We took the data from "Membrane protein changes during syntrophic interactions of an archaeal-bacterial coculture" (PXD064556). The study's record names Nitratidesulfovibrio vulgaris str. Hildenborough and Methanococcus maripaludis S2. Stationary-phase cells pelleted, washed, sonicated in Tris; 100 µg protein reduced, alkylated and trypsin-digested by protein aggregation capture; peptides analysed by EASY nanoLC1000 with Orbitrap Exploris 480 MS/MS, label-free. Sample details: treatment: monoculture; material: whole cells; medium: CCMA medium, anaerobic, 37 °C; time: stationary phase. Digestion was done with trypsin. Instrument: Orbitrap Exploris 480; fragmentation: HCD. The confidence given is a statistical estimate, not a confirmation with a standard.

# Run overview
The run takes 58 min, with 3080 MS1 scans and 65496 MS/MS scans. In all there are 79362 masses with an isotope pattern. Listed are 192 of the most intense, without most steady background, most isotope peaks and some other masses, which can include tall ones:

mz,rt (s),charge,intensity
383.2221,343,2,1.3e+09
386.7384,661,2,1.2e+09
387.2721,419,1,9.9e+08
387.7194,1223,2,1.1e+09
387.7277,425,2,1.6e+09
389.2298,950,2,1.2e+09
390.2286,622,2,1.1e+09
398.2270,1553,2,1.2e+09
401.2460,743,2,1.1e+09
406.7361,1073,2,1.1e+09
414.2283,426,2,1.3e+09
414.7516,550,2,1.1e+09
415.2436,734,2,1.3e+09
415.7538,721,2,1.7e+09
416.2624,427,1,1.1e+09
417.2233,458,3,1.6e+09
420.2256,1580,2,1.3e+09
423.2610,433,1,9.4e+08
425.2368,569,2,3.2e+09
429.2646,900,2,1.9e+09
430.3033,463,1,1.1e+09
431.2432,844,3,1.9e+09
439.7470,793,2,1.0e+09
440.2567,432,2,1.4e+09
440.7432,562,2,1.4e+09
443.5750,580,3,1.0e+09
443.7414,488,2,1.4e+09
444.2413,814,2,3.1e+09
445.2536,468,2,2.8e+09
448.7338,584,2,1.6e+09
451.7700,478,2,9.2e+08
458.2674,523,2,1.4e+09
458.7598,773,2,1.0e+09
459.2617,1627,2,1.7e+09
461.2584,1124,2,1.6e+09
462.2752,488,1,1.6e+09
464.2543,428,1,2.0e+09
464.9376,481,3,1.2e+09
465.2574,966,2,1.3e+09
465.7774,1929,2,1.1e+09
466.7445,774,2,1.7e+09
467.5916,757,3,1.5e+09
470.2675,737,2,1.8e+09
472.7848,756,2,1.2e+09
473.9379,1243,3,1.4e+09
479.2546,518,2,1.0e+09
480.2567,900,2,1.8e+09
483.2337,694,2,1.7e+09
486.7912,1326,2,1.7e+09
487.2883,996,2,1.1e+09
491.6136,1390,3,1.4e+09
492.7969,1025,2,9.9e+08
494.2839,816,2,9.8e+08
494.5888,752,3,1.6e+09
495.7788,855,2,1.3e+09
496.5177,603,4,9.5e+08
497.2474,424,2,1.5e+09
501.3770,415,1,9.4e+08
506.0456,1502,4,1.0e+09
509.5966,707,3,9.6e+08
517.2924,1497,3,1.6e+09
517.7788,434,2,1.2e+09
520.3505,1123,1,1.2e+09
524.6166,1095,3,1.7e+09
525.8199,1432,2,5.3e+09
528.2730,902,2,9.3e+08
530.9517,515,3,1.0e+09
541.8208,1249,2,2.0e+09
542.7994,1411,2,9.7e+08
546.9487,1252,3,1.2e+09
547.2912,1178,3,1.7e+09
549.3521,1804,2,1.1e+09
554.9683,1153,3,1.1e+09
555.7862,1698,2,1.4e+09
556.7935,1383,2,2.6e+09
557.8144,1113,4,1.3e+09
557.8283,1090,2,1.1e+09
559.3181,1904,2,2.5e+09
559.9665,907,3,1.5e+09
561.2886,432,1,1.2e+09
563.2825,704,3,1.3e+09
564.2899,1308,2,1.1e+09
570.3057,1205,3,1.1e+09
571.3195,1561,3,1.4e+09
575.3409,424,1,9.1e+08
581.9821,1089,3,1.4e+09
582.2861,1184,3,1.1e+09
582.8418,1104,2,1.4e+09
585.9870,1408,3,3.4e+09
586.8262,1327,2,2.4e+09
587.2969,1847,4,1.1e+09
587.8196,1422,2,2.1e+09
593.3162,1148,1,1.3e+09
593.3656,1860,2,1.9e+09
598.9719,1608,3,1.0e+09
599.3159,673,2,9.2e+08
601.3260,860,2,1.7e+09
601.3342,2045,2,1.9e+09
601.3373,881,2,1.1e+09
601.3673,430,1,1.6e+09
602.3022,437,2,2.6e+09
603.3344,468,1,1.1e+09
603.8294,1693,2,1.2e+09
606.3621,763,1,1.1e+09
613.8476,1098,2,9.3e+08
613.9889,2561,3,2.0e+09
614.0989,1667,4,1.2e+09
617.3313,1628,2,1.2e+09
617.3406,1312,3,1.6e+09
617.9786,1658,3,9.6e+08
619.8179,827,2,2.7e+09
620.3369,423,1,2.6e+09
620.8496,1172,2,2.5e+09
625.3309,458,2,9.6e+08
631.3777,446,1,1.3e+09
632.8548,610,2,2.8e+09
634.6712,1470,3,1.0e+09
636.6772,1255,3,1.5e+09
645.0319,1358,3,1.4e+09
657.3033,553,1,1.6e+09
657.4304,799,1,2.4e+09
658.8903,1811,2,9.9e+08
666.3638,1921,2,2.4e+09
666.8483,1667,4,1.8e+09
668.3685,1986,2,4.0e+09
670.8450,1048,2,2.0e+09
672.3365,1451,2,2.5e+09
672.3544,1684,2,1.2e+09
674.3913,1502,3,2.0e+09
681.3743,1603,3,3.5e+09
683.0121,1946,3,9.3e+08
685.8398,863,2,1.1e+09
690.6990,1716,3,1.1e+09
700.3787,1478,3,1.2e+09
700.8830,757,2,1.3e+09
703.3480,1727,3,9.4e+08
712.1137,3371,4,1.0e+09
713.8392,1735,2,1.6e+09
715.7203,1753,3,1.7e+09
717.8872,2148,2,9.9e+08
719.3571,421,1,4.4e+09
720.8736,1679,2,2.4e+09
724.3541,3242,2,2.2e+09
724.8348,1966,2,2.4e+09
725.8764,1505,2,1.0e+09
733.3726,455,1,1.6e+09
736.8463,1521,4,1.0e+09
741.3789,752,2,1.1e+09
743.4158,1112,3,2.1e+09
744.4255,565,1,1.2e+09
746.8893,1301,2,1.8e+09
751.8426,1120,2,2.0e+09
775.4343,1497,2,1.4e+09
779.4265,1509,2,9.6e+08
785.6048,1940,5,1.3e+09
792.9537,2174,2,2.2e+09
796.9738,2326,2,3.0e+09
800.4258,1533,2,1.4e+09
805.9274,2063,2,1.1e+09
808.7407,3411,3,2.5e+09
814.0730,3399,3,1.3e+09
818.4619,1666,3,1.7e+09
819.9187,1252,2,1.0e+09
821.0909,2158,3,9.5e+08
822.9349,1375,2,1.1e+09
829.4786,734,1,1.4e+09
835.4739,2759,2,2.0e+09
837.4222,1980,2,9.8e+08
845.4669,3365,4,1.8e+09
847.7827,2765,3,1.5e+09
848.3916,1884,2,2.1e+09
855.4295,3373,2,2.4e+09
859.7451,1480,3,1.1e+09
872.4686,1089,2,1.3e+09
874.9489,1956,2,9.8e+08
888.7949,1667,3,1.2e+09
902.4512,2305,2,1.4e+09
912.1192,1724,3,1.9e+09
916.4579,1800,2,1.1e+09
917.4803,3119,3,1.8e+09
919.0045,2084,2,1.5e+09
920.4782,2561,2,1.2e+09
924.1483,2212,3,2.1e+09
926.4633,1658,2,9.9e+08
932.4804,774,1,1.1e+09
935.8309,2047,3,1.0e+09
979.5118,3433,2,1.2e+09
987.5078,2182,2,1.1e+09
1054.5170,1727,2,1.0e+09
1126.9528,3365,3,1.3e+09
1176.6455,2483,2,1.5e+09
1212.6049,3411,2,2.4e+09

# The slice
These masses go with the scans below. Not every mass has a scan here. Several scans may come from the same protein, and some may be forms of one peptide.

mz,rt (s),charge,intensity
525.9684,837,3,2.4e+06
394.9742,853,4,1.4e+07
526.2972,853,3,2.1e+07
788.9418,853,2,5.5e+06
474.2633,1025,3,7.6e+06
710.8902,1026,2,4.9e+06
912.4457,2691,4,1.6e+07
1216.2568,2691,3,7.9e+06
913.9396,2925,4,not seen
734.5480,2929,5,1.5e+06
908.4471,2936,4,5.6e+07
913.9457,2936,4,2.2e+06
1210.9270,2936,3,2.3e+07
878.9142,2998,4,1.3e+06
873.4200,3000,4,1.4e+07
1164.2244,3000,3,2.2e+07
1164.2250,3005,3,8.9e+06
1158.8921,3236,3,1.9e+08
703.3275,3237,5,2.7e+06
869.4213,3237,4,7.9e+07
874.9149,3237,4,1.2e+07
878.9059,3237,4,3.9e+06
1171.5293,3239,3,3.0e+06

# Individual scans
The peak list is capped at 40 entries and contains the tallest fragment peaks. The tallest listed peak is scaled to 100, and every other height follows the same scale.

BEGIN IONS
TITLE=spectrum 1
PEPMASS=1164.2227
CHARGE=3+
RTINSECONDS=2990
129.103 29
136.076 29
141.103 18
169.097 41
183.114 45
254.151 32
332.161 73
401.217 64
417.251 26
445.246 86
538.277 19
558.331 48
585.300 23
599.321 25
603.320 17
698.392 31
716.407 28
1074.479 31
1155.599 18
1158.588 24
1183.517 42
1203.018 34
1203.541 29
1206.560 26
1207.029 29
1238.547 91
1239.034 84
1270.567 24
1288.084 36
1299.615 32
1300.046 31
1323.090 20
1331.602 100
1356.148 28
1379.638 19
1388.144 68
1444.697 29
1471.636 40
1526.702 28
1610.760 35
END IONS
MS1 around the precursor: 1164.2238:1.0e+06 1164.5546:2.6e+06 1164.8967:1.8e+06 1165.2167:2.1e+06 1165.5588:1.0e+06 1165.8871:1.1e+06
Explained peaks:
y3 +PER: 401.217
y4 +H: 538.277
y10: 1183.517
y11 +S: 1270.567
y13 +SN: 1471.636
y21++: 1203.018
y22++ +A: 1238.547
y23++ +V: 1288.084
y24++ +S: 1331.602
y25++ +I: 1388.144
y26++ +L: 1444.697
b6: 603.320
b7 +L: 716.407
y11-CH4SO: 1206.560
y24-NH3++: 1323.090
y25-CH4SO++: 1356.148
y25-NH3++: 1379.638
b2-H2O: 183.114
b3-H2O: 254.151
b6-H2O: 585.300
b7-H2O: 698.392
AP-CO internal: 141.103
AP internal: 169.097
PAY internal: 332.161
PAYL internal: 445.246
PAYLI internal: 558.331
immonium Y: 136.076
Assignment: VTAPAYLISVAENDAIEYVSNSPM(ox)ASENHPER
ID confidence: very likely
Protein: Small ribosomal subunit protein uS4 (rps4, Q6LXN0)

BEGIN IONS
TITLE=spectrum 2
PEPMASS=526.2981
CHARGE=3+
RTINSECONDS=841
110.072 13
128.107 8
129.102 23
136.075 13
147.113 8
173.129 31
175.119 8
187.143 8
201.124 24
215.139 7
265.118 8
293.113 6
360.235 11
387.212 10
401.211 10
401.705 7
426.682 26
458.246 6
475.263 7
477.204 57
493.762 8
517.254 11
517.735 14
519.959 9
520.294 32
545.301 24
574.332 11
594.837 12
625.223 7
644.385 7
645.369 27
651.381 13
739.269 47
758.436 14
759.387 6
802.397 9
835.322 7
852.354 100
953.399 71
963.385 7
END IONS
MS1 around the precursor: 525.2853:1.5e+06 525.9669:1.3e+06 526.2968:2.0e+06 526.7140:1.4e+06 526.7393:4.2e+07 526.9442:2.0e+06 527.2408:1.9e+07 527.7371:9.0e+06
Explained peaks:
y1 +R: 175.119
y3 +GK: 360.235
y4 +N(deam): 475.263
y5 +V: 574.332
y6 +A: 645.369
y10++: 545.301
y11++ +V: 594.837
y12++ +I: 651.381
b7-NH3: 802.397
b7-H2O++: 401.211
b7-NH3++: 401.705
b8-NH3++: 458.246
b9-NH3++: 493.762
prec-H2O+++: 520.294
immonium H: 110.072
Assignment: QFIVHGHIAVN(deam)GKR
ID confidence: near certain
Protein: Small ribosomal subunit protein uS4 (rps4, Q6LXN0)

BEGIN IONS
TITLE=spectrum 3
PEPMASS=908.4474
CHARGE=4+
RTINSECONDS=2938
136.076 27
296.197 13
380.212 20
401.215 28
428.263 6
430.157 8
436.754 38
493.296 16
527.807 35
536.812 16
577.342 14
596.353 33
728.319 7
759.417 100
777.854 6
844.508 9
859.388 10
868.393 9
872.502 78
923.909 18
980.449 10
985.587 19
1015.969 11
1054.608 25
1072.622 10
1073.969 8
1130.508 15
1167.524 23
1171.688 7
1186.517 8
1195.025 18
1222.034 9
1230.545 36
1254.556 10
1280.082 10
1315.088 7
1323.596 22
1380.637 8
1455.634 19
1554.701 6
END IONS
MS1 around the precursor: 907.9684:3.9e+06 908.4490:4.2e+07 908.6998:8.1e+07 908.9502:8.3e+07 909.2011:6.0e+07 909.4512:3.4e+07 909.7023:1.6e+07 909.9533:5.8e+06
Explained peaks:
y3 +PER: 401.215
y7: 868.393
y10 +PMA: 1167.524
y11 +S: 1254.556
y13 +SN: 1455.634
y13++: 728.319
y14 +V: 1554.701
y14++: 777.854
y15++ +Y: 859.388
y16++ +E: 923.909
y17++ +I: 980.449
y18++ +A: 1015.969
y20++ +ND: 1130.508
y21++ +E: 1195.025
y22++ +A: 1230.545
y23++ +V: 1280.082
y24++ +S: 1323.596
b4: 428.263
b6 +PA: 596.353
b7 +Y: 759.417
b7++: 380.212
b8 +L: 872.502
b8++: 436.754
b9 +I: 985.587
b9++: 493.296
b10 +S: 1072.622
b10++: 536.812
b11 +V: 1171.688
y21-NH3++: 1186.517
y22-NH3++: 1222.034
y24-NH3++: 1315.088
b10-H2O: 1054.608
b10-H2O++: 527.807
b11-H2O++: 577.342
a8: 844.508
AEND internal: 430.157
immonium Y: 136.076
Assignment: RVTAPAYLISVAENDAIEYVSNSPMASENHPER
ID confidence: near certain
Protein: Small ribosomal subunit protein uS4 (rps4, Q6LXN0)

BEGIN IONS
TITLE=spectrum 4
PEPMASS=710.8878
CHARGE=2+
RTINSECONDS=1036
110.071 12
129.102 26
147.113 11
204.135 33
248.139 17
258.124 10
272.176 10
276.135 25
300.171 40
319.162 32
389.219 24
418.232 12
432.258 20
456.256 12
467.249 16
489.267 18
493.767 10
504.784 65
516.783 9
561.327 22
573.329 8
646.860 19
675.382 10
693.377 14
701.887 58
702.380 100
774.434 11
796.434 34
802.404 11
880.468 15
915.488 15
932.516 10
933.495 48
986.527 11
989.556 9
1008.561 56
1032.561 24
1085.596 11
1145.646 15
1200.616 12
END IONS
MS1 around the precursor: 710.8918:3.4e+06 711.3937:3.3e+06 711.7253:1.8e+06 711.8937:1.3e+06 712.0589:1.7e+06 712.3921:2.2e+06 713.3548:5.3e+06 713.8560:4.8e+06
Compared with scan 2, this peptide measures about 156.11 Da lighter. Shifted by that mass, divided by the ion's charge: scan 2's y6 to 489.267 (y5 here), y10++ to 467.249 (y9++ here), y11++ to 516.783 (y10++ here), y12++ to 573.329 (y11++ here).
Explained peaks:
y1 +K: 147.113
y2 +G: 204.135
y3 +N(deam): 319.162
y4 +V: 418.232
y5 +A: 489.267
y8 +GHI: 796.434
y9 +H: 933.495
y9++: 467.249
y10 +V: 1032.561
y10++: 516.783
y11 +I: 1145.646
y11++: 573.329
y12++ +F: 646.860
b2 +QF: 276.135
b3 +I: 389.219
b8: 932.516
y1-H2O: 129.102
b2-H2O: 258.124
b7-NH3: 802.404
b8-NH3: 915.488
b9-NH3: 986.527
b9-NH3++: 493.767
b10-NH3: 1085.596
b11-NH3: 1200.616
a2: 248.139
prec-H2O++: 701.887
prec-NH3++: 702.380
immonium H: 110.071
Assignment: QFIVHGHIAVN(deam)GK
ID confidence: near certain
Protein: Small ribosomal subunit protein uS4 (rps4, Q6LXN0)

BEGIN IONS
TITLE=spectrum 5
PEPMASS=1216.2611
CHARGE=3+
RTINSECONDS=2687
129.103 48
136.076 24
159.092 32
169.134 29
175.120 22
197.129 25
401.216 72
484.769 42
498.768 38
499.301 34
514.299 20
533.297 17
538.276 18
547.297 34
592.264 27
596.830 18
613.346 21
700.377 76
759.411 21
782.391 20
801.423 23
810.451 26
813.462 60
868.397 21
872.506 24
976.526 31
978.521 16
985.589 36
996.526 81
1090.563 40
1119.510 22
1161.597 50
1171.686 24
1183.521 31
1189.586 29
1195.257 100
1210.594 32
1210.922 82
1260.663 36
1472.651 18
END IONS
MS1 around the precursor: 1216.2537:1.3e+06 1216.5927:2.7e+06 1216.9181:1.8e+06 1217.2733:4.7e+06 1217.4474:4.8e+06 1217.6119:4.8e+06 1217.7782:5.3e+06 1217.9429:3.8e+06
Compared with scan 3, the neutral mass is about 16.00 Da heavier. The peaks in common include scan 3's b7, b8, b9, b11, y3 and y7. Shifted by that mass: scan 3's y10 to 1183.521.
Explained peaks:
y1 +R: 175.120
y3 +PE: 401.216
y4 +H: 538.276
y7 +SEN: 868.397
y10 +PM(ox)A: 1183.521
y10++: 592.264
b7: 759.411
b8 +L: 872.506
b9 +I: 985.589
b11 +SV: 1171.686
prec-NH3+++: 1210.594
immonium Y: 136.076
prec-NH3+++ 13C: 1210.922
Assignment: RVTAPAYLISVAENDAIEYVSNSPM(ox)ASENHPER
ID confidence: very likely
Protein: Small ribosomal subunit protein uS4 (rps4, Q6LXN0)

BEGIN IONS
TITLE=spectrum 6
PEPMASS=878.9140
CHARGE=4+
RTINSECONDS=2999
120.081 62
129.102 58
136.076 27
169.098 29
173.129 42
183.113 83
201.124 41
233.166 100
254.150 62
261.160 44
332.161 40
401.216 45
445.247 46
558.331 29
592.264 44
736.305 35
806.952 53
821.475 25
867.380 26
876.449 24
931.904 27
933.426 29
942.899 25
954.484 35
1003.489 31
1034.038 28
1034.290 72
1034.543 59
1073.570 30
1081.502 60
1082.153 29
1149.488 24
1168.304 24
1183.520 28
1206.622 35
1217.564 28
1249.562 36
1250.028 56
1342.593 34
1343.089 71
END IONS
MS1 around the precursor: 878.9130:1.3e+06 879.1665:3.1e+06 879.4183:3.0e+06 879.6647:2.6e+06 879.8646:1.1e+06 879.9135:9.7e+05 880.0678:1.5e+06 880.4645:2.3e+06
Explained peaks:
y3 +PER: 401.216
y10: 1183.520
y10++: 592.264
y13++ +SNS: 736.305
y15++ +YV: 867.380
y16++ +E(na): 942.899
y20++: 1149.488
y24++: 1342.593
b2 +VT: 201.124
b2-H2O: 183.113
b3-H2O: 254.150
a2: 173.129
PAY internal: 332.161
PAYL internal: 445.247
PAYLI internal: 558.331
immonium Y: 136.076
y24++ 13C: 1343.089
Assignment: VTAPAYLISVAENDAIEYVSNSPM(ox)ASENHPER plus a sodium ion in place of a proton (+21.982 Da), site not determined
ID confidence: long shot
Not ruled out: VTAPAYLISVAENDAIEYVSNSPMASENH(ox)PER with a sodium ion in place of a proton (+21.982 Da); the site is not settled, long shot
Positional isomers that this scan does not fully resolve.
Protein: Small ribosomal subunit protein uS4 (rps4, Q6LXN0), if the peptide is right

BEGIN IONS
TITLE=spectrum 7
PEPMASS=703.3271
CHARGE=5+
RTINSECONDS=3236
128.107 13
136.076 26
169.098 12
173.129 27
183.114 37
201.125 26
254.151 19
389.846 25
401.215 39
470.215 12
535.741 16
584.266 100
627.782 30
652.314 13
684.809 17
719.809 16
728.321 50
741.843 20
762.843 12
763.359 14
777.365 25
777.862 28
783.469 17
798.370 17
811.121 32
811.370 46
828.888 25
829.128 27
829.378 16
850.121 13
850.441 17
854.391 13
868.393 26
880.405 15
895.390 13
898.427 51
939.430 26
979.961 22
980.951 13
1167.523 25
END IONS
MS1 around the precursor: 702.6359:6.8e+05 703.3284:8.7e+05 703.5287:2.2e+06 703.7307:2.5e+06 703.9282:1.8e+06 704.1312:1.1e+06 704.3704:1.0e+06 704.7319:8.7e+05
Explained peaks:
y3 +PER: 401.215
y5 +NH: 652.314
y7 +SE: 868.393
y8 +A: 939.430
y8++: 470.215
y9++ +M: 535.741
y10 +P: 1167.523
y10++: 584.266
y10+++: 389.846
y11++ +S: 627.782
y12++ +N: 684.809
y13++ +S: 728.321
b2 +VT: 201.125
y13-NH3++: 719.809
b2-H2O: 183.114
b3-H2O: 254.151
a2: 173.129
AP internal: 169.098
immonium Y: 136.076
Assignment: VTAPAYLISVAENDAIEYVSNSPMASENHPER, carrying a calcium ion in place of two protons (+37.947 Da) at an undetermined site
ID confidence: toss-up
Protein: Small ribosomal subunit protein uS4 (rps4, Q6LXN0), if the peptide is right

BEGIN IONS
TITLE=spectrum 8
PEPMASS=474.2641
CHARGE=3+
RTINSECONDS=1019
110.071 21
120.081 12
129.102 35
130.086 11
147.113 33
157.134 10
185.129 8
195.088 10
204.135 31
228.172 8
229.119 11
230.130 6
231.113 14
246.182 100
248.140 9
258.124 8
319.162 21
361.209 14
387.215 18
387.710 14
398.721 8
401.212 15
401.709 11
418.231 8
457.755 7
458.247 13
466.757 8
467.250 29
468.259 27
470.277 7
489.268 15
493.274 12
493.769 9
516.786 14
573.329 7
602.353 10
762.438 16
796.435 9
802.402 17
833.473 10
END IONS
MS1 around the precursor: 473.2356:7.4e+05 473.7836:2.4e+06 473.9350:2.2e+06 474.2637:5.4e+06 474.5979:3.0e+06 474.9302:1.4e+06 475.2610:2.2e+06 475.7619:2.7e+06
The same neutral mass as scan 4, at another charge and at about the same time. The peaks in common include scan 4's y2, y3, y4, y5, y8, y9++, y10++ and y11++.
Explained peaks:
y1 +K: 147.113
y2 +G: 204.135
y3 +N(deam): 319.162
y4 +V: 418.231
y5 +A: 489.268
y6 +I: 602.353
y8 +GH: 796.435
y8++: 398.721
y9++ +H: 467.250
y10++ +V: 516.786
y11++ +I: 573.329
b8++: 466.757
y1-H2O: 129.102
y1-NH3: 130.086
b2-H2O: 258.124
b4-H2O: 470.277
b7-NH3: 802.402
b7-H2O++: 401.212
b7-NH3++: 401.709
b8-H2O++: 457.755
b8-NH3++: 458.247
b9-H2O++: 493.274
b9-NH3++: 493.769
a2: 248.140
prec-H2O+++: 468.259
IA-CO internal: 157.134
IA internal: 185.129
HG internal: 195.088
immonium H: 110.071
immonium F: 120.081
Assignment: QFIVHGHIAVN(deam)GK
ID confidence: near certain
Protein: Small ribosomal subunit protein uS4 (rps4, Q6LXN0)

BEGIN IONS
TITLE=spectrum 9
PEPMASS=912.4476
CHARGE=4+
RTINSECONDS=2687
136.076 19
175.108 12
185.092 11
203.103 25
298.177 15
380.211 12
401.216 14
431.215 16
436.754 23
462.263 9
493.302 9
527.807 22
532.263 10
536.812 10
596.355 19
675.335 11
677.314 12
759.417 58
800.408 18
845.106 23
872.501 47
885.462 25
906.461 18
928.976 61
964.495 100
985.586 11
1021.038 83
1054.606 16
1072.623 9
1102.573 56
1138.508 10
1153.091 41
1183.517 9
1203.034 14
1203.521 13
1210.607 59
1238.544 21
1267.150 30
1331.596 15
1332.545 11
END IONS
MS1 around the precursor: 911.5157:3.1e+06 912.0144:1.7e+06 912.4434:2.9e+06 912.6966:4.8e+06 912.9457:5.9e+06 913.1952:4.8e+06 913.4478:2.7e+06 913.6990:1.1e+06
The same neutral mass as scan 5, in a different charge state and at about the same time. The peaks in common include scan 5's b7, b8, b9, y3 and y10.
Explained peaks:
y3 +PER: 401.216
y10: 1183.517
y20++: 1138.508
y21++ +E: 1203.034
y22++ +A: 1238.544
y24++ +SV: 1331.596
b6: 596.355
b7 +Y: 759.417
b7++: 380.211
b8 +L: 872.501
b8++: 436.754
b9 +I: 985.586
b9++: 493.302
b10 +S: 1072.623
b10++: 536.812
b10-H2O: 1054.606
b10-H2O++: 527.807
immonium Y: 136.076
Assignment: RVTAPAYLISVAENDAIEYVSNSPM(ox)ASENHPER
ID confidence: very likely
Protein: Small ribosomal subunit protein uS4 (rps4, Q6LXN0)

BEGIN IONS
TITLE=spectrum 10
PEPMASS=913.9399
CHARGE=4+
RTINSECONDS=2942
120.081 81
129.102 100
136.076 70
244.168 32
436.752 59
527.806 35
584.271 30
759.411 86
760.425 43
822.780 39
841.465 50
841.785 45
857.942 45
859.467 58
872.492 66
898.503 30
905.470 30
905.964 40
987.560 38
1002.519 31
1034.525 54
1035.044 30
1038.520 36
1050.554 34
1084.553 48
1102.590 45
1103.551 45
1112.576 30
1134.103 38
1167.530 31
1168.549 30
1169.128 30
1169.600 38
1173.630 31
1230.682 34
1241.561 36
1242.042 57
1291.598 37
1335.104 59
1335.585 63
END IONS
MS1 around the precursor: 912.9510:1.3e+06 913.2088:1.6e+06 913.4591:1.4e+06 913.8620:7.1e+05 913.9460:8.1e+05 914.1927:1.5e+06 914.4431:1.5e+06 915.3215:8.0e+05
Explained peaks: nothing assigned
Assignment: unknown

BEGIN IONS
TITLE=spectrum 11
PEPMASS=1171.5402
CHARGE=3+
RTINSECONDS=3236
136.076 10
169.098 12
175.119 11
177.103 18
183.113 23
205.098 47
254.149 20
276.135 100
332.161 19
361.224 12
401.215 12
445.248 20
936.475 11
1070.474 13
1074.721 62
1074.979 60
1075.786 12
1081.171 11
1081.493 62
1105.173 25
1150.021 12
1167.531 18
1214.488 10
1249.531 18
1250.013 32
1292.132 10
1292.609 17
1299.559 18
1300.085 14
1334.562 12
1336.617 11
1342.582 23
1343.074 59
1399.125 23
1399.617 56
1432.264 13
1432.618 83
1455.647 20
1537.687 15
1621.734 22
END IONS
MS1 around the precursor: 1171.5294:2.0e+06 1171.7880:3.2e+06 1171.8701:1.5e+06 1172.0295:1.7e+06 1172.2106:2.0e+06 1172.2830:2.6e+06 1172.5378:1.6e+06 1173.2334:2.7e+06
Explained peaks:
y1 +R: 175.119
y3 +PE: 401.215
y9: 1070.474
y10 +P: 1167.531
y13 +SNS: 1455.647
y22++: 1249.531
y24++ +SV: 1342.582
y25++ +I: 1399.125
y29+++: 1081.171
y14-NH3: 1537.687
b2-H2O: 183.113
b3-H2O: 254.149
immonium Y: 136.076
y24++ 13C: 1343.074
y25++ 13C: 1399.617
Assignment: VTAPAYLISVAENDAIEYVSNSPMASENHPER plus a calcium ion in place of two protons (+37.947 Da), site not determined
ID confidence: toss-up
Protein: Small ribosomal subunit protein uS4 (rps4, Q6LXN0), if the peptide is right

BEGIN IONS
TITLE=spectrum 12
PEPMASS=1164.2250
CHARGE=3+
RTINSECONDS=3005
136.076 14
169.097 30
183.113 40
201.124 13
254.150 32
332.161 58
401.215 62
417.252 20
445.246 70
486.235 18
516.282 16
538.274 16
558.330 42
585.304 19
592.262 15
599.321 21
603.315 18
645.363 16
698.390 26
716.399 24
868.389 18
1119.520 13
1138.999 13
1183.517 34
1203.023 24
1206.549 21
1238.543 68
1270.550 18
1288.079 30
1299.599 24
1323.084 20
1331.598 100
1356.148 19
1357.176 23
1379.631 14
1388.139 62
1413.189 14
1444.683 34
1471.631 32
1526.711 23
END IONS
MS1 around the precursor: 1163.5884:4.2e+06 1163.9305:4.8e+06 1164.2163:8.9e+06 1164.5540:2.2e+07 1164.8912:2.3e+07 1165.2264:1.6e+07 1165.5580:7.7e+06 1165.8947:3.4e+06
The same precursor as scan 1 and at about the same time. Recurring here: that scan's y11, y13, y21++, y22++, y23++, y24++, y25++ and y26++.
Explained peaks:
y3 +PER: 401.215
y4 +H: 538.274
y7 +SEN: 868.389
y10 +PM(ox)A: 1183.517
y10++: 592.262
y11 +S: 1270.550
y13 +SN: 1471.631
y21++: 1203.023
y22++ +A: 1238.543
y23++ +V: 1288.079
y24++ +S: 1331.598
y25++ +I: 1388.139
y26++ +L: 1444.683
b2 +VT: 201.124
b6: 603.315
b7 +L: 716.399
y10-CH4SO: 1119.520
y11-CH4SO: 1206.549
y24-CH4SO++: 1299.599
y24-NH3++: 1323.084
y25-NH3++: 1379.631
b2-H2O: 183.113
b3-H2O: 254.150
b6-H2O: 585.304
b7-H2O: 698.390
AP internal: 169.097
PAY internal: 332.161
PAYL internal: 445.246
PAYLI internal: 558.330
PAYLIS internal: 645.363
immonium Y: 136.076
Assignment: VTAPAYLISVAENDAIEYVSNSPM(ox)ASENHPER
ID confidence: very likely
Protein: Small ribosomal subunit protein uS4 (rps4, Q6LXN0)

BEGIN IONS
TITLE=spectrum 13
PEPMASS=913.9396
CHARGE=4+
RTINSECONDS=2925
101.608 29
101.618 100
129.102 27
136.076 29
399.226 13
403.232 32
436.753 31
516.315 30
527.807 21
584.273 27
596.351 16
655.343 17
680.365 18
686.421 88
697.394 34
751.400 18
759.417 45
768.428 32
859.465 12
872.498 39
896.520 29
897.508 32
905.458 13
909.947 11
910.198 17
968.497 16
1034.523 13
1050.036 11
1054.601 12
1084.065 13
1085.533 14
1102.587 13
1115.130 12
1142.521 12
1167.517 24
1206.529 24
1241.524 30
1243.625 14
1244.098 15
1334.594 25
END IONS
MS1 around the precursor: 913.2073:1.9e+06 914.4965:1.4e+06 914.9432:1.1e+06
Explained peaks:
y10: 1167.517
y10++: 584.273
y22++: 1241.524
y24++ +SV: 1334.594
b6: 596.351
b7 +Y: 759.417
b8 +L: 872.498
b8++: 436.753
b18++: 968.497
b19++ +Y: 1050.036
b23++: 1243.625
b10-H2O: 1054.601
b10-H2O++: 527.807
immonium Y: 136.076
Assignment: RVTAPAYLISVAENDAIEYVSNSPMASENHPER with a sodium ion in place of a proton (+21.982 Da) (unlocalised)
ID confidence: toss-up
Protein: Small ribosomal subunit protein uS4 (rps4, Q6LXN0), if the peptide is right

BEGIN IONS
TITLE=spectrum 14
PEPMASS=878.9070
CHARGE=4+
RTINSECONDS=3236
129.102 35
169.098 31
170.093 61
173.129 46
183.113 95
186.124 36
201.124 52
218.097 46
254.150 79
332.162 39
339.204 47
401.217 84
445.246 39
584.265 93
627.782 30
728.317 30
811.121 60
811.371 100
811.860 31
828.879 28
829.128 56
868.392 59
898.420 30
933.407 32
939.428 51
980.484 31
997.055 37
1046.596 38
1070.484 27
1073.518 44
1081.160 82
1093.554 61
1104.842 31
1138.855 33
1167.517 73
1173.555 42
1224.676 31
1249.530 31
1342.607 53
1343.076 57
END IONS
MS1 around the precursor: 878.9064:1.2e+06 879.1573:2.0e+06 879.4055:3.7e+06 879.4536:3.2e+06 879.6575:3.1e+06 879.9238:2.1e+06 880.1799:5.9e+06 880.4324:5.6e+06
Explained peaks:
y3 +PER: 401.217
y7: 868.392
y8 +A: 939.428
y9 +M: 1070.484
y10 +P: 1167.517
y10++: 584.265
y11++ +S: 627.782
y13++ +SN: 728.317
y22++: 1249.530
y29+++: 1081.160
y29++++: 811.121
y30+++ +A: 1104.842
y30++++: 828.879
b2 +VT: 201.124
b2-H2O: 183.113
b3-H2O: 254.150
a2: 173.129
AP internal: 169.098
PAY internal: 332.162
PAYL internal: 445.246
y29++++ 13C: 811.371
y30++++ 13C: 829.128
Assignment: VTAPAYLISVAENDAIEYVSNSPMASENHPER with a potassium ion in place of a proton (+37.956 Da) (unlocalised)
ID confidence: toss-up
Protein: Small ribosomal subunit protein uS4 (rps4, Q6LXN0), if the peptide is right

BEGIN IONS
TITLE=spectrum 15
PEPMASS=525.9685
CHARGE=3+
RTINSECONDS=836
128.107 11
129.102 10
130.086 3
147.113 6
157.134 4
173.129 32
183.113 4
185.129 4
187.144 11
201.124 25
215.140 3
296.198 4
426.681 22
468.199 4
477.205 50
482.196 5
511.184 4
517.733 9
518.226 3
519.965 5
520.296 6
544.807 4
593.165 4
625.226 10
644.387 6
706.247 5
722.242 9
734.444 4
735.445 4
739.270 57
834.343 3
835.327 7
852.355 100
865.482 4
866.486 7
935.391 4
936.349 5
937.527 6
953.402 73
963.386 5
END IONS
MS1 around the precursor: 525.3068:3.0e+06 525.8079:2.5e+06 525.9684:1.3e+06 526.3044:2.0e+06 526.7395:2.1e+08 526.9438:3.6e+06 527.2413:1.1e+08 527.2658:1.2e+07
Explained peaks:
y6: 644.387
y10++: 544.807
prec-H2O+++: 519.965
prec-NH3+++: 520.296
Assignment: QFIVHGHIAVNGKR
ID confidence: toss-up
Protein: Small ribosomal subunit protein uS4 (rps4, Q6LXN0), if the peptide is right

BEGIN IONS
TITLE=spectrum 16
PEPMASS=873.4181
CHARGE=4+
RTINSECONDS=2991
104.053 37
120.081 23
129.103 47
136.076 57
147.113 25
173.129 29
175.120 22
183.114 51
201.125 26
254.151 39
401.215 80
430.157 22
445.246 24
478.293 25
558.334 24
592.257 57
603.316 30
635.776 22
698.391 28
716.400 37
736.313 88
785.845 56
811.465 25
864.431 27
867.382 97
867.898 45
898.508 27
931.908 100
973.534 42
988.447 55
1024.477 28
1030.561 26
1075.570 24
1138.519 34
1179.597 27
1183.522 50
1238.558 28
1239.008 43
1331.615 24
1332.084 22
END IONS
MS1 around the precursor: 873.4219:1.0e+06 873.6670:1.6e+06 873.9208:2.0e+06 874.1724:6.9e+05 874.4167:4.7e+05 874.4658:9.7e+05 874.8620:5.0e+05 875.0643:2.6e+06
Same neutral mass as scan 1, in a different charge state and at about the same time. Recurring here: that scan's b6, b7, y3, y10 and y22++.
Explained peaks:
y1 +R: 175.120
y3 +PE: 401.215
y10: 1183.522
y10++: 592.257
y11++ +S: 635.776
y13++ +SN: 736.313
y14++ +V: 785.845
y15++ +Y: 867.382
y16++ +E: 931.908
y17++ +I: 988.447
y20++ +NDA: 1138.519
y22++ +AE: 1238.558
b2 +VT: 201.125
b6: 603.316
b7 +L: 716.400
b2-H2O: 183.114
b3-H2O: 254.151
b7-H2O: 698.391
b8-H2O: 811.465
b9-H2O: 898.508
a2: 173.129
AEND internal: 430.157
PAYL internal: 445.246
PAYLI internal: 558.334
immonium M: 104.053
immonium Y: 136.076
Assignment: VTAPAYLISVAENDAIEYVSNSPM(ox)ASENHPER
ID confidence: very likely
Protein: Small ribosomal subunit protein uS4 (rps4, Q6LXN0)

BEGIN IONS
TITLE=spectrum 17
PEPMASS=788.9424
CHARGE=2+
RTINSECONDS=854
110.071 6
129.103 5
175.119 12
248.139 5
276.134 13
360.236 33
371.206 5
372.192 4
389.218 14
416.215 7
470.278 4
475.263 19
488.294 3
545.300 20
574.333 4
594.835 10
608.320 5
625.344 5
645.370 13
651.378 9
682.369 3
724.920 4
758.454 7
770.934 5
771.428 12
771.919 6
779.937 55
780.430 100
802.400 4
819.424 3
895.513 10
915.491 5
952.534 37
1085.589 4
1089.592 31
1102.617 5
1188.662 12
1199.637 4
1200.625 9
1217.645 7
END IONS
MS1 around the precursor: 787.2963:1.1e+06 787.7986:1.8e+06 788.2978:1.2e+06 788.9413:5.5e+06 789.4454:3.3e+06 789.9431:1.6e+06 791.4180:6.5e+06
The same neutral mass as scan 2, in a different charge state and at about the same time. The peaks in common include scan 2's y1, y3, y4, y5, y6, y10++, y11++ and y12++.
Explained peaks:
y1 +R: 175.119
y3 +GK: 360.236
y4 +N(deam): 475.263
y5 +V: 574.333
y6 +A: 645.370
y7 +I: 758.454
y8 +H: 895.513
y9 +G: 952.534
y10 +H: 1089.592
y10++: 545.300
y11 +V: 1188.662
y11++: 594.835
y12++ +I: 651.378
b2 +QF: 276.134
b3 +I: 389.218
b5 +VH: 625.344
b6 +G: 682.369
b7 +H: 819.424
b10 +IAV: 1102.617
b11 +N(deam): 1217.645
b3-H2O: 371.206
b3-NH3: 372.192
b4-H2O: 470.278
b5-NH3: 608.320
b7-NH3: 802.400
b8-NH3: 915.491
b10-NH3: 1085.589
b11-H2O: 1199.637
b11-NH3: 1200.625
a2: 248.139
prec-H2O++: 779.937
prec-NH3++: 780.430
immonium H: 110.071
Assignment: QFIVHGHIAVN(deam)GKR
ID confidence: near certain
Protein: Small ribosomal subunit protein uS4 (rps4, Q6LXN0)

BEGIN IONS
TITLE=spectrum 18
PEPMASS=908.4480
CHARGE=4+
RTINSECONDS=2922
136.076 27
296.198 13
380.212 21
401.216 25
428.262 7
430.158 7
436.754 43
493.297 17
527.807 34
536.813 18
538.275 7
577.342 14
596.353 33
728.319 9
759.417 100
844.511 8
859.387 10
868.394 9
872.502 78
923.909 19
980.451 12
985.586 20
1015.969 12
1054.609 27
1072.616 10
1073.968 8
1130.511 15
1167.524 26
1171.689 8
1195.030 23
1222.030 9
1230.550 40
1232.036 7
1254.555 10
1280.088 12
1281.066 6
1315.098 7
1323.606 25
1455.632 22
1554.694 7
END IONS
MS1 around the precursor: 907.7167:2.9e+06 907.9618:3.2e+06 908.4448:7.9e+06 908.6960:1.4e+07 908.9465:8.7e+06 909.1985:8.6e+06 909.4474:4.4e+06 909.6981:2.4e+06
The same precursor as scan 3 and at about the same time. Recurring here: that scan's y16++, y17++, y18++, y20++, y21++, y22++, y23++ and y24++.
Explained peaks:
y3 +PER: 401.216
y4 +H: 538.275
y7 +SEN: 868.394
y10 +PMA: 1167.524
y11 +S: 1254.555
y13 +SN: 1455.632
y13++: 728.319
y14 +V: 1554.694
y15++ +Y: 859.387
y16++ +E: 923.909
y17++ +I: 980.451
y18++ +A: 1015.969
y20++ +ND: 1130.511
y21++ +E: 1195.030
y22++ +A: 1230.550
y23++ +V: 1280.088
y24++ +S: 1323.606
b4: 428.262
b6 +PA: 596.353
b7 +Y: 759.417
b7++: 380.212
b8 +L: 872.502
b8++: 436.754
b9 +I: 985.586
b9++: 493.297
b10 +S: 1072.616
b10++: 536.813
b11 +V: 1171.689
y22-NH3++: 1222.030
b10-H2O: 1054.609
b10-H2O++: 527.807
b11-H2O++: 577.342
a8: 844.511
AEND internal: 430.158
immonium Y: 136.076
Assignment: RVTAPAYLISVAENDAIEYVSNSPMASENHPER
ID confidence: near certain
Protein: Small ribosomal subunit protein uS4 (rps4, Q6LXN0)

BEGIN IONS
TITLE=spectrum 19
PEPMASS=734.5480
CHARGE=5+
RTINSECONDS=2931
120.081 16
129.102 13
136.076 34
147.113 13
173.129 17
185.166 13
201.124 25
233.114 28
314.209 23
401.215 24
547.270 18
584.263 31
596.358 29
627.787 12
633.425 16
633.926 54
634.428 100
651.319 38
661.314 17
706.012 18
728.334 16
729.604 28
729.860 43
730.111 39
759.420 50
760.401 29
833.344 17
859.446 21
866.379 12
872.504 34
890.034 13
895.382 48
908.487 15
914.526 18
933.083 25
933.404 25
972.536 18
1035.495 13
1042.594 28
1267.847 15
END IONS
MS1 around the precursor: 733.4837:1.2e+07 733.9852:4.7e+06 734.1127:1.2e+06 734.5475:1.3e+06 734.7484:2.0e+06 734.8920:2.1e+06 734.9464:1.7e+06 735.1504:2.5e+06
Explained peaks:
y3 +PER: 401.215
y10++: 584.263
y11++ +S: 627.787
y13++ +SN: 728.334
y22+++: 833.344
y23+++ +V: 866.379
y24+++ +S: 895.382
y25+++ +I: 933.083
b6: 596.358
b7 +Y: 759.420
b8 +L: 872.504
b2-NH3++: 120.081
LIS internal: 314.209
immonium Y: 136.076
Assignment: RVTAPAYLISVAENDAIEYVSNSPMASENHPER + a potassium ion in place of a proton (+37.956 Da) (site open)
ID confidence: toss-up
Protein: Small ribosomal subunit protein uS4 (rps4, Q6LXN0), if the peptide is right

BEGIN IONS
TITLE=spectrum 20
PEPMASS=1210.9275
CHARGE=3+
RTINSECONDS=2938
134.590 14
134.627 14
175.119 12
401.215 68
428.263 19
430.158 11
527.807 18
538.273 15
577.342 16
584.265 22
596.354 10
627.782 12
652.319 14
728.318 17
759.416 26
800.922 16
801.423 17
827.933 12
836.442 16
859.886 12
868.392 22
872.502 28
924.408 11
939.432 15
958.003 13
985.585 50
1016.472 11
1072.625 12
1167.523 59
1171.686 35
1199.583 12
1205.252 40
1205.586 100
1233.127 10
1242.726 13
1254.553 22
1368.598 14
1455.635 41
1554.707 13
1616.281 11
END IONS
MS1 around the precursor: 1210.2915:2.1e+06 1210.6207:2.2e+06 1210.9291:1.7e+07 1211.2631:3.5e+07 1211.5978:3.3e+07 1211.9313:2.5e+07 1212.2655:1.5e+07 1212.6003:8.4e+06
The same neutral mass as scan 3, in a different charge state and at about the same time. Recurring here: that scan's b11, y3, y7, y10, y11, y13, y13++ and y14.
Explained peaks:
y1 +R: 175.119
y3 +PE: 401.215
y4 +H: 538.273
y5 +N: 652.319
y7 +SE: 868.392
y8 +A: 939.432
y10 +PM: 1167.523
y10++: 584.265
y11 +S: 1254.553
y11++: 627.782
y12 +N: 1368.598
y13 +S: 1455.635
y13++: 728.318
y14 +V: 1554.707
b4: 428.263
b6 +PA: 596.354
b7 +Y: 759.416
b8 +L: 872.502
b9 +I: 985.585
b10 +S: 1072.625
b11 +V: 1171.686
b12 +A: 1242.726
b15++ +END: 800.922
b16++ +A: 836.442
b10-H2O++: 527.807
b11-H2O++: 577.342
b16-NH3++: 827.933
prec-NH3+++: 1205.252
AEND internal: 430.158
b15++ 13C: 801.423
prec-NH3+++ 13C: 1205.586
Assignment: RVTAPAYLISVAENDAIEYVSNSPMASENHPER
ID confidence: near certain
Protein: Small ribosomal subunit protein uS4 (rps4, Q6LXN0)

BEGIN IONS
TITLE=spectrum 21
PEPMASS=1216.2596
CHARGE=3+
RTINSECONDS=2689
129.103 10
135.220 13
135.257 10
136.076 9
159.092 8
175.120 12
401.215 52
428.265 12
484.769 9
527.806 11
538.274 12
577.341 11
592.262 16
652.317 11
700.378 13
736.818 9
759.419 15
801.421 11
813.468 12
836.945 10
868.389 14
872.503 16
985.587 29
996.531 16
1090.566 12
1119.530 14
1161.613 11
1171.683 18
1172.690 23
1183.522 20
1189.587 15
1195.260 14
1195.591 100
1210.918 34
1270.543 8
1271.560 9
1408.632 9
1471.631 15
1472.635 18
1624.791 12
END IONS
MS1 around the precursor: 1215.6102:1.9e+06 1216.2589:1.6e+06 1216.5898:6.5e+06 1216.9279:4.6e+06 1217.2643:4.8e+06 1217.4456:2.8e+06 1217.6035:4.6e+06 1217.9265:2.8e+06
Same neutral mass as scan 9, in a different charge state and at about the same time. The peaks in common include that scan's b7, b8, b9, y3 and y10.
Explained peaks:
y1 +R: 175.120
y3 +PE: 401.215
y4 +H: 538.274
y5 +N: 652.317
y7 +SE: 868.389
y10 +PM(ox)A: 1183.522
y10++: 592.262
y11 +S: 1270.543
y13 +SN: 1471.631
b4: 428.265
b7 +PAY: 759.419
b8 +L: 872.503
b9 +I: 985.587
b11 +SV: 1171.683
b10-H2O++: 527.806
b11-H2O++: 577.341
immonium Y: 136.076
b11 13C: 1172.690
y13 13C: 1472.635
Assignment: RVTAPAYLISVAENDAIEYVSNSPM(ox)ASENHPER
ID confidence: very likely
Protein: Small ribosomal subunit protein uS4 (rps4, Q6LXN0)

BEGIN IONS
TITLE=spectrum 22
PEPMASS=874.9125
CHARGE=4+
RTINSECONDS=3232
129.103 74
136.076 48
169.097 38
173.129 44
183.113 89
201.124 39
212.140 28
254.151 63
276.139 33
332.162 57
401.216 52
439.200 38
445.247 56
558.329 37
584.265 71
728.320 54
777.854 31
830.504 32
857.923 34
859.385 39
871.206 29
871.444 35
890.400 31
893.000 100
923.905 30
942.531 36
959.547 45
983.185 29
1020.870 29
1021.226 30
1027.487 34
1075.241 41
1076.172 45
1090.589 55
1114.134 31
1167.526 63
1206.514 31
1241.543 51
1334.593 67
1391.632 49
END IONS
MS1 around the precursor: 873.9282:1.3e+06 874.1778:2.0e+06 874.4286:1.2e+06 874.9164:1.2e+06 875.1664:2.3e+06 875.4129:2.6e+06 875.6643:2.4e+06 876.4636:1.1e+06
Explained peaks:
y3 +PER: 401.216
y10: 1167.526
y10++: 584.265
y13++ +SNS: 728.320
y14++ +V: 777.854
y15++ +Y: 859.385
y16++ +E: 923.905
y22++: 1241.543
y24++ +SV: 1334.593
b2 +VT: 201.124
b2-H2O: 183.113
b3-H2O: 254.151
a2: 173.129
AP internal: 169.097
PAY internal: 332.162
PAYL internal: 445.247
PAYLI internal: 558.329
immonium Y: 136.076
Assignment: VTAPAYLISVAENDAIEYVSNSPMASENHPER + a sodium ion in place of a proton (+21.982 Da) (site open)
ID confidence: toss-up
Protein: Small ribosomal subunit protein uS4 (rps4, Q6LXN0), if the peptide is right

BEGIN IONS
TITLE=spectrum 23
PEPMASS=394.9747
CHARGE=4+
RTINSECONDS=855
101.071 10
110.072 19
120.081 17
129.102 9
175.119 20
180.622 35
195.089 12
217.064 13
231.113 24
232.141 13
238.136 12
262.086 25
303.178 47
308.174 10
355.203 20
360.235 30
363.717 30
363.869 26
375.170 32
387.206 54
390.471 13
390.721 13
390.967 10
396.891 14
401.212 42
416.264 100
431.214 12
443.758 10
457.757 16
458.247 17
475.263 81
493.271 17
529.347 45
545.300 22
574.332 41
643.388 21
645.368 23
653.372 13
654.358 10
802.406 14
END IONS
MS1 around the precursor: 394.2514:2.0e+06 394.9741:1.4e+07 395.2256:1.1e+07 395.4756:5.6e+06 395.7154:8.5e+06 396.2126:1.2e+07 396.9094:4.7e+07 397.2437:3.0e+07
Same neutral mass as scan 17, in a different charge state and at about the same time. Recurring here: that scan's y1, y3, y4, y5, y6 and y10++.
Explained peaks:
y1 +R: 175.119
y3 +GK: 360.235
y3++: 180.622
y4 +N(deam): 475.263
y4++: 238.136
y5 +V: 574.332
y6 +A: 645.368
y10++: 545.300
y10+++: 363.869
y11+++ +V: 396.891
b7-NH3: 802.406
b7-H2O++: 401.212
b8-H2O++: 457.757
b8-NH3++: 458.247
b9-H2O++: 493.271
a1: 101.071
prec-H2O++++: 390.471
prec-NH3++++: 390.721
HG internal: 195.089
GHI internal: 308.174
VHGH internal: 431.214
immonium H: 110.072
immonium F: 120.081
Assignment: QFIVHGHIAVN(deam)GKR
ID confidence: near certain
Protein: Small ribosomal subunit protein uS4 (rps4, Q6LXN0)

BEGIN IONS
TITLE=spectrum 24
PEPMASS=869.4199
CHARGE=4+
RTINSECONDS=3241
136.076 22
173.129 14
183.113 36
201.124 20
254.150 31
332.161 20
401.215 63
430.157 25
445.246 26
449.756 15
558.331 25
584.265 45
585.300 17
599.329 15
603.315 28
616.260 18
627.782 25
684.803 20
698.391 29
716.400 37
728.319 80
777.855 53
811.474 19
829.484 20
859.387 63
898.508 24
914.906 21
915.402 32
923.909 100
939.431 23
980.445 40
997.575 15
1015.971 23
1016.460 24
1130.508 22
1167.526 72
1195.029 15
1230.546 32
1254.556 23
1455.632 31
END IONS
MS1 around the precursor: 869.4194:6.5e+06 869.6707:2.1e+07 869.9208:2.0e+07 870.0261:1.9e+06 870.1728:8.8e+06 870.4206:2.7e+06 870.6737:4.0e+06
Relative to scan 16, this peptide measures about 15.99 Da lighter. Recurring here: scan 16's b2, b6, b7 and y3. Shifted by that mass, divided by the ion's charge: scan 16's y10 to 1167.526, y10++ to 584.265, y11++ to 627.782, y13++ to 728.319, y14++ to 777.855.
Explained peaks:
y3 +PER: 401.215
y8: 939.431
y10 +PM: 1167.526
y10++: 584.265
y11 +S: 1254.556
y11++: 627.782
y12++ +N: 684.803
y13 +S: 1455.632
y13++: 728.319
y14++ +V: 777.855
y15++ +Y: 859.387
y16++ +E: 923.909
y17++ +I: 980.445
y18++ +A: 1015.971
y20++ +ND: 1130.508
y21++ +E: 1195.029
y22++ +A: 1230.546
b2 +VT: 201.124
b6: 603.315
b7 +L: 716.400
b8 +I: 829.484
y16-H2O++: 914.906
y16-NH3++: 915.402
b2-H2O: 183.113
b3-H2O: 254.150
b6-H2O: 585.300
b7-H2O: 698.391
b8-H2O: 811.474
b9-H2O: 898.508
b10-H2O: 997.575
a2: 173.129
PAY internal: 332.161
AEND internal: 430.157
PAYL internal: 445.246
PAYLI internal: 558.331
immonium Y: 136.076
Assignment: VTAPAYLISVAENDAIEYVSNSPMASENHPER
ID confidence: near certain
Protein: Small ribosomal subunit protein uS4 (rps4, Q6LXN0)

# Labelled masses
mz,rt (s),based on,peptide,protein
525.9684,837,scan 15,QFIVHGHIAVNGKR (uncertain),"rps4, if the peptide is right"
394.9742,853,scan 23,QFIVHGHIAVN(deam)GKR,rps4
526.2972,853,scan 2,QFIVHGHIAVN(deam)GKR,rps4
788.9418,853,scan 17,QFIVHGHIAVN(deam)GKR,rps4
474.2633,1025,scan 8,QFIVHGHIAVN(deam)GK,rps4
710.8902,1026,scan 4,QFIVHGHIAVN(deam)GK,rps4
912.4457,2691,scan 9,RVTAPAYLISVAENDAIEYVSNSPM(ox)ASENHPER,rps4
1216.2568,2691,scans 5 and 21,RVTAPAYLISVAENDAIEYVSNSPM(ox)ASENHPER,rps4
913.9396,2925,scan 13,"RVTAPAYLISVAENDAIEYVSNSPMASENHPER plus a sodium ion in place of a proton (+21.982 Da), site not determined (only a guess)","rps4, if the peptide is right"
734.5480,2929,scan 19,RVTAPAYLISVAENDAIEYVSNSPMASENHPER with a potassium ion in place of a proton (+37.956 Da) (unlocalised) (only a guess),"rps4, if the peptide is right"
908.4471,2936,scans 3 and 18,RVTAPAYLISVAENDAIEYVSNSPMASENHPER,rps4
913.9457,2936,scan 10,unknown,-
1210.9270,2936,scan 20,RVTAPAYLISVAENDAIEYVSNSPMASENHPER,rps4
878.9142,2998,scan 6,"VTAPAYLISVAENDAIEYVSNSPM(ox)ASENHPER and a sodium ion in place of a proton (+21.982 Da), position not fixed by the fragments (only a guess)","rps4, if the peptide is right"
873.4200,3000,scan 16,VTAPAYLISVAENDAIEYVSNSPM(ox)ASENHPER,rps4
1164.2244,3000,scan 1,VTAPAYLISVAENDAIEYVSNSPM(ox)ASENHPER,rps4
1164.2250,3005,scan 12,VTAPAYLISVAENDAIEYVSNSPM(ox)ASENHPER,rps4
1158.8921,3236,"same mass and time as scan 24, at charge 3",VTAPAYLISVAENDAIEYVSNSPMASENHPER,rps4
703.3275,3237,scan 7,VTAPAYLISVAENDAIEYVSNSPMASENHPER + a calcium ion in place of two protons (+37.947 Da) (site open) (only a guess),"rps4, if the peptide is right"
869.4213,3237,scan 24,VTAPAYLISVAENDAIEYVSNSPMASENHPER,rps4
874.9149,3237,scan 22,"VTAPAYLISVAENDAIEYVSNSPMASENHPER, carrying a sodium ion in place of a proton (+21.982 Da) at an undetermined site (only a guess)","rps4, if the peptide is right"
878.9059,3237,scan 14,VTAPAYLISVAENDAIEYVSNSPMASENHPER with a potassium ion in place of a proton (+37.956 Da); the site is not settled (only a guess),"rps4, if the peptide is right"
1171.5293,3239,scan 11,VTAPAYLISVAENDAIEYVSNSPMASENHPER + a calcium ion in place of two protons (+37.947 Da) (site open) (only a guess),"rps4, if the peptide is right"

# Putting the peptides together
- Scans 1, 2, 3, 4, 5, 8, 9, 12, 16, 17, 18, 20, 21, 23 and 24: 4 peptides of Small ribosomal subunit protein uS4 (rps4, Q6LXN0). These scans cover residues 124-169 of its 178 residues. Scans 6, 7, 11, 13, 14, 15, 19 and 22 may belong here too.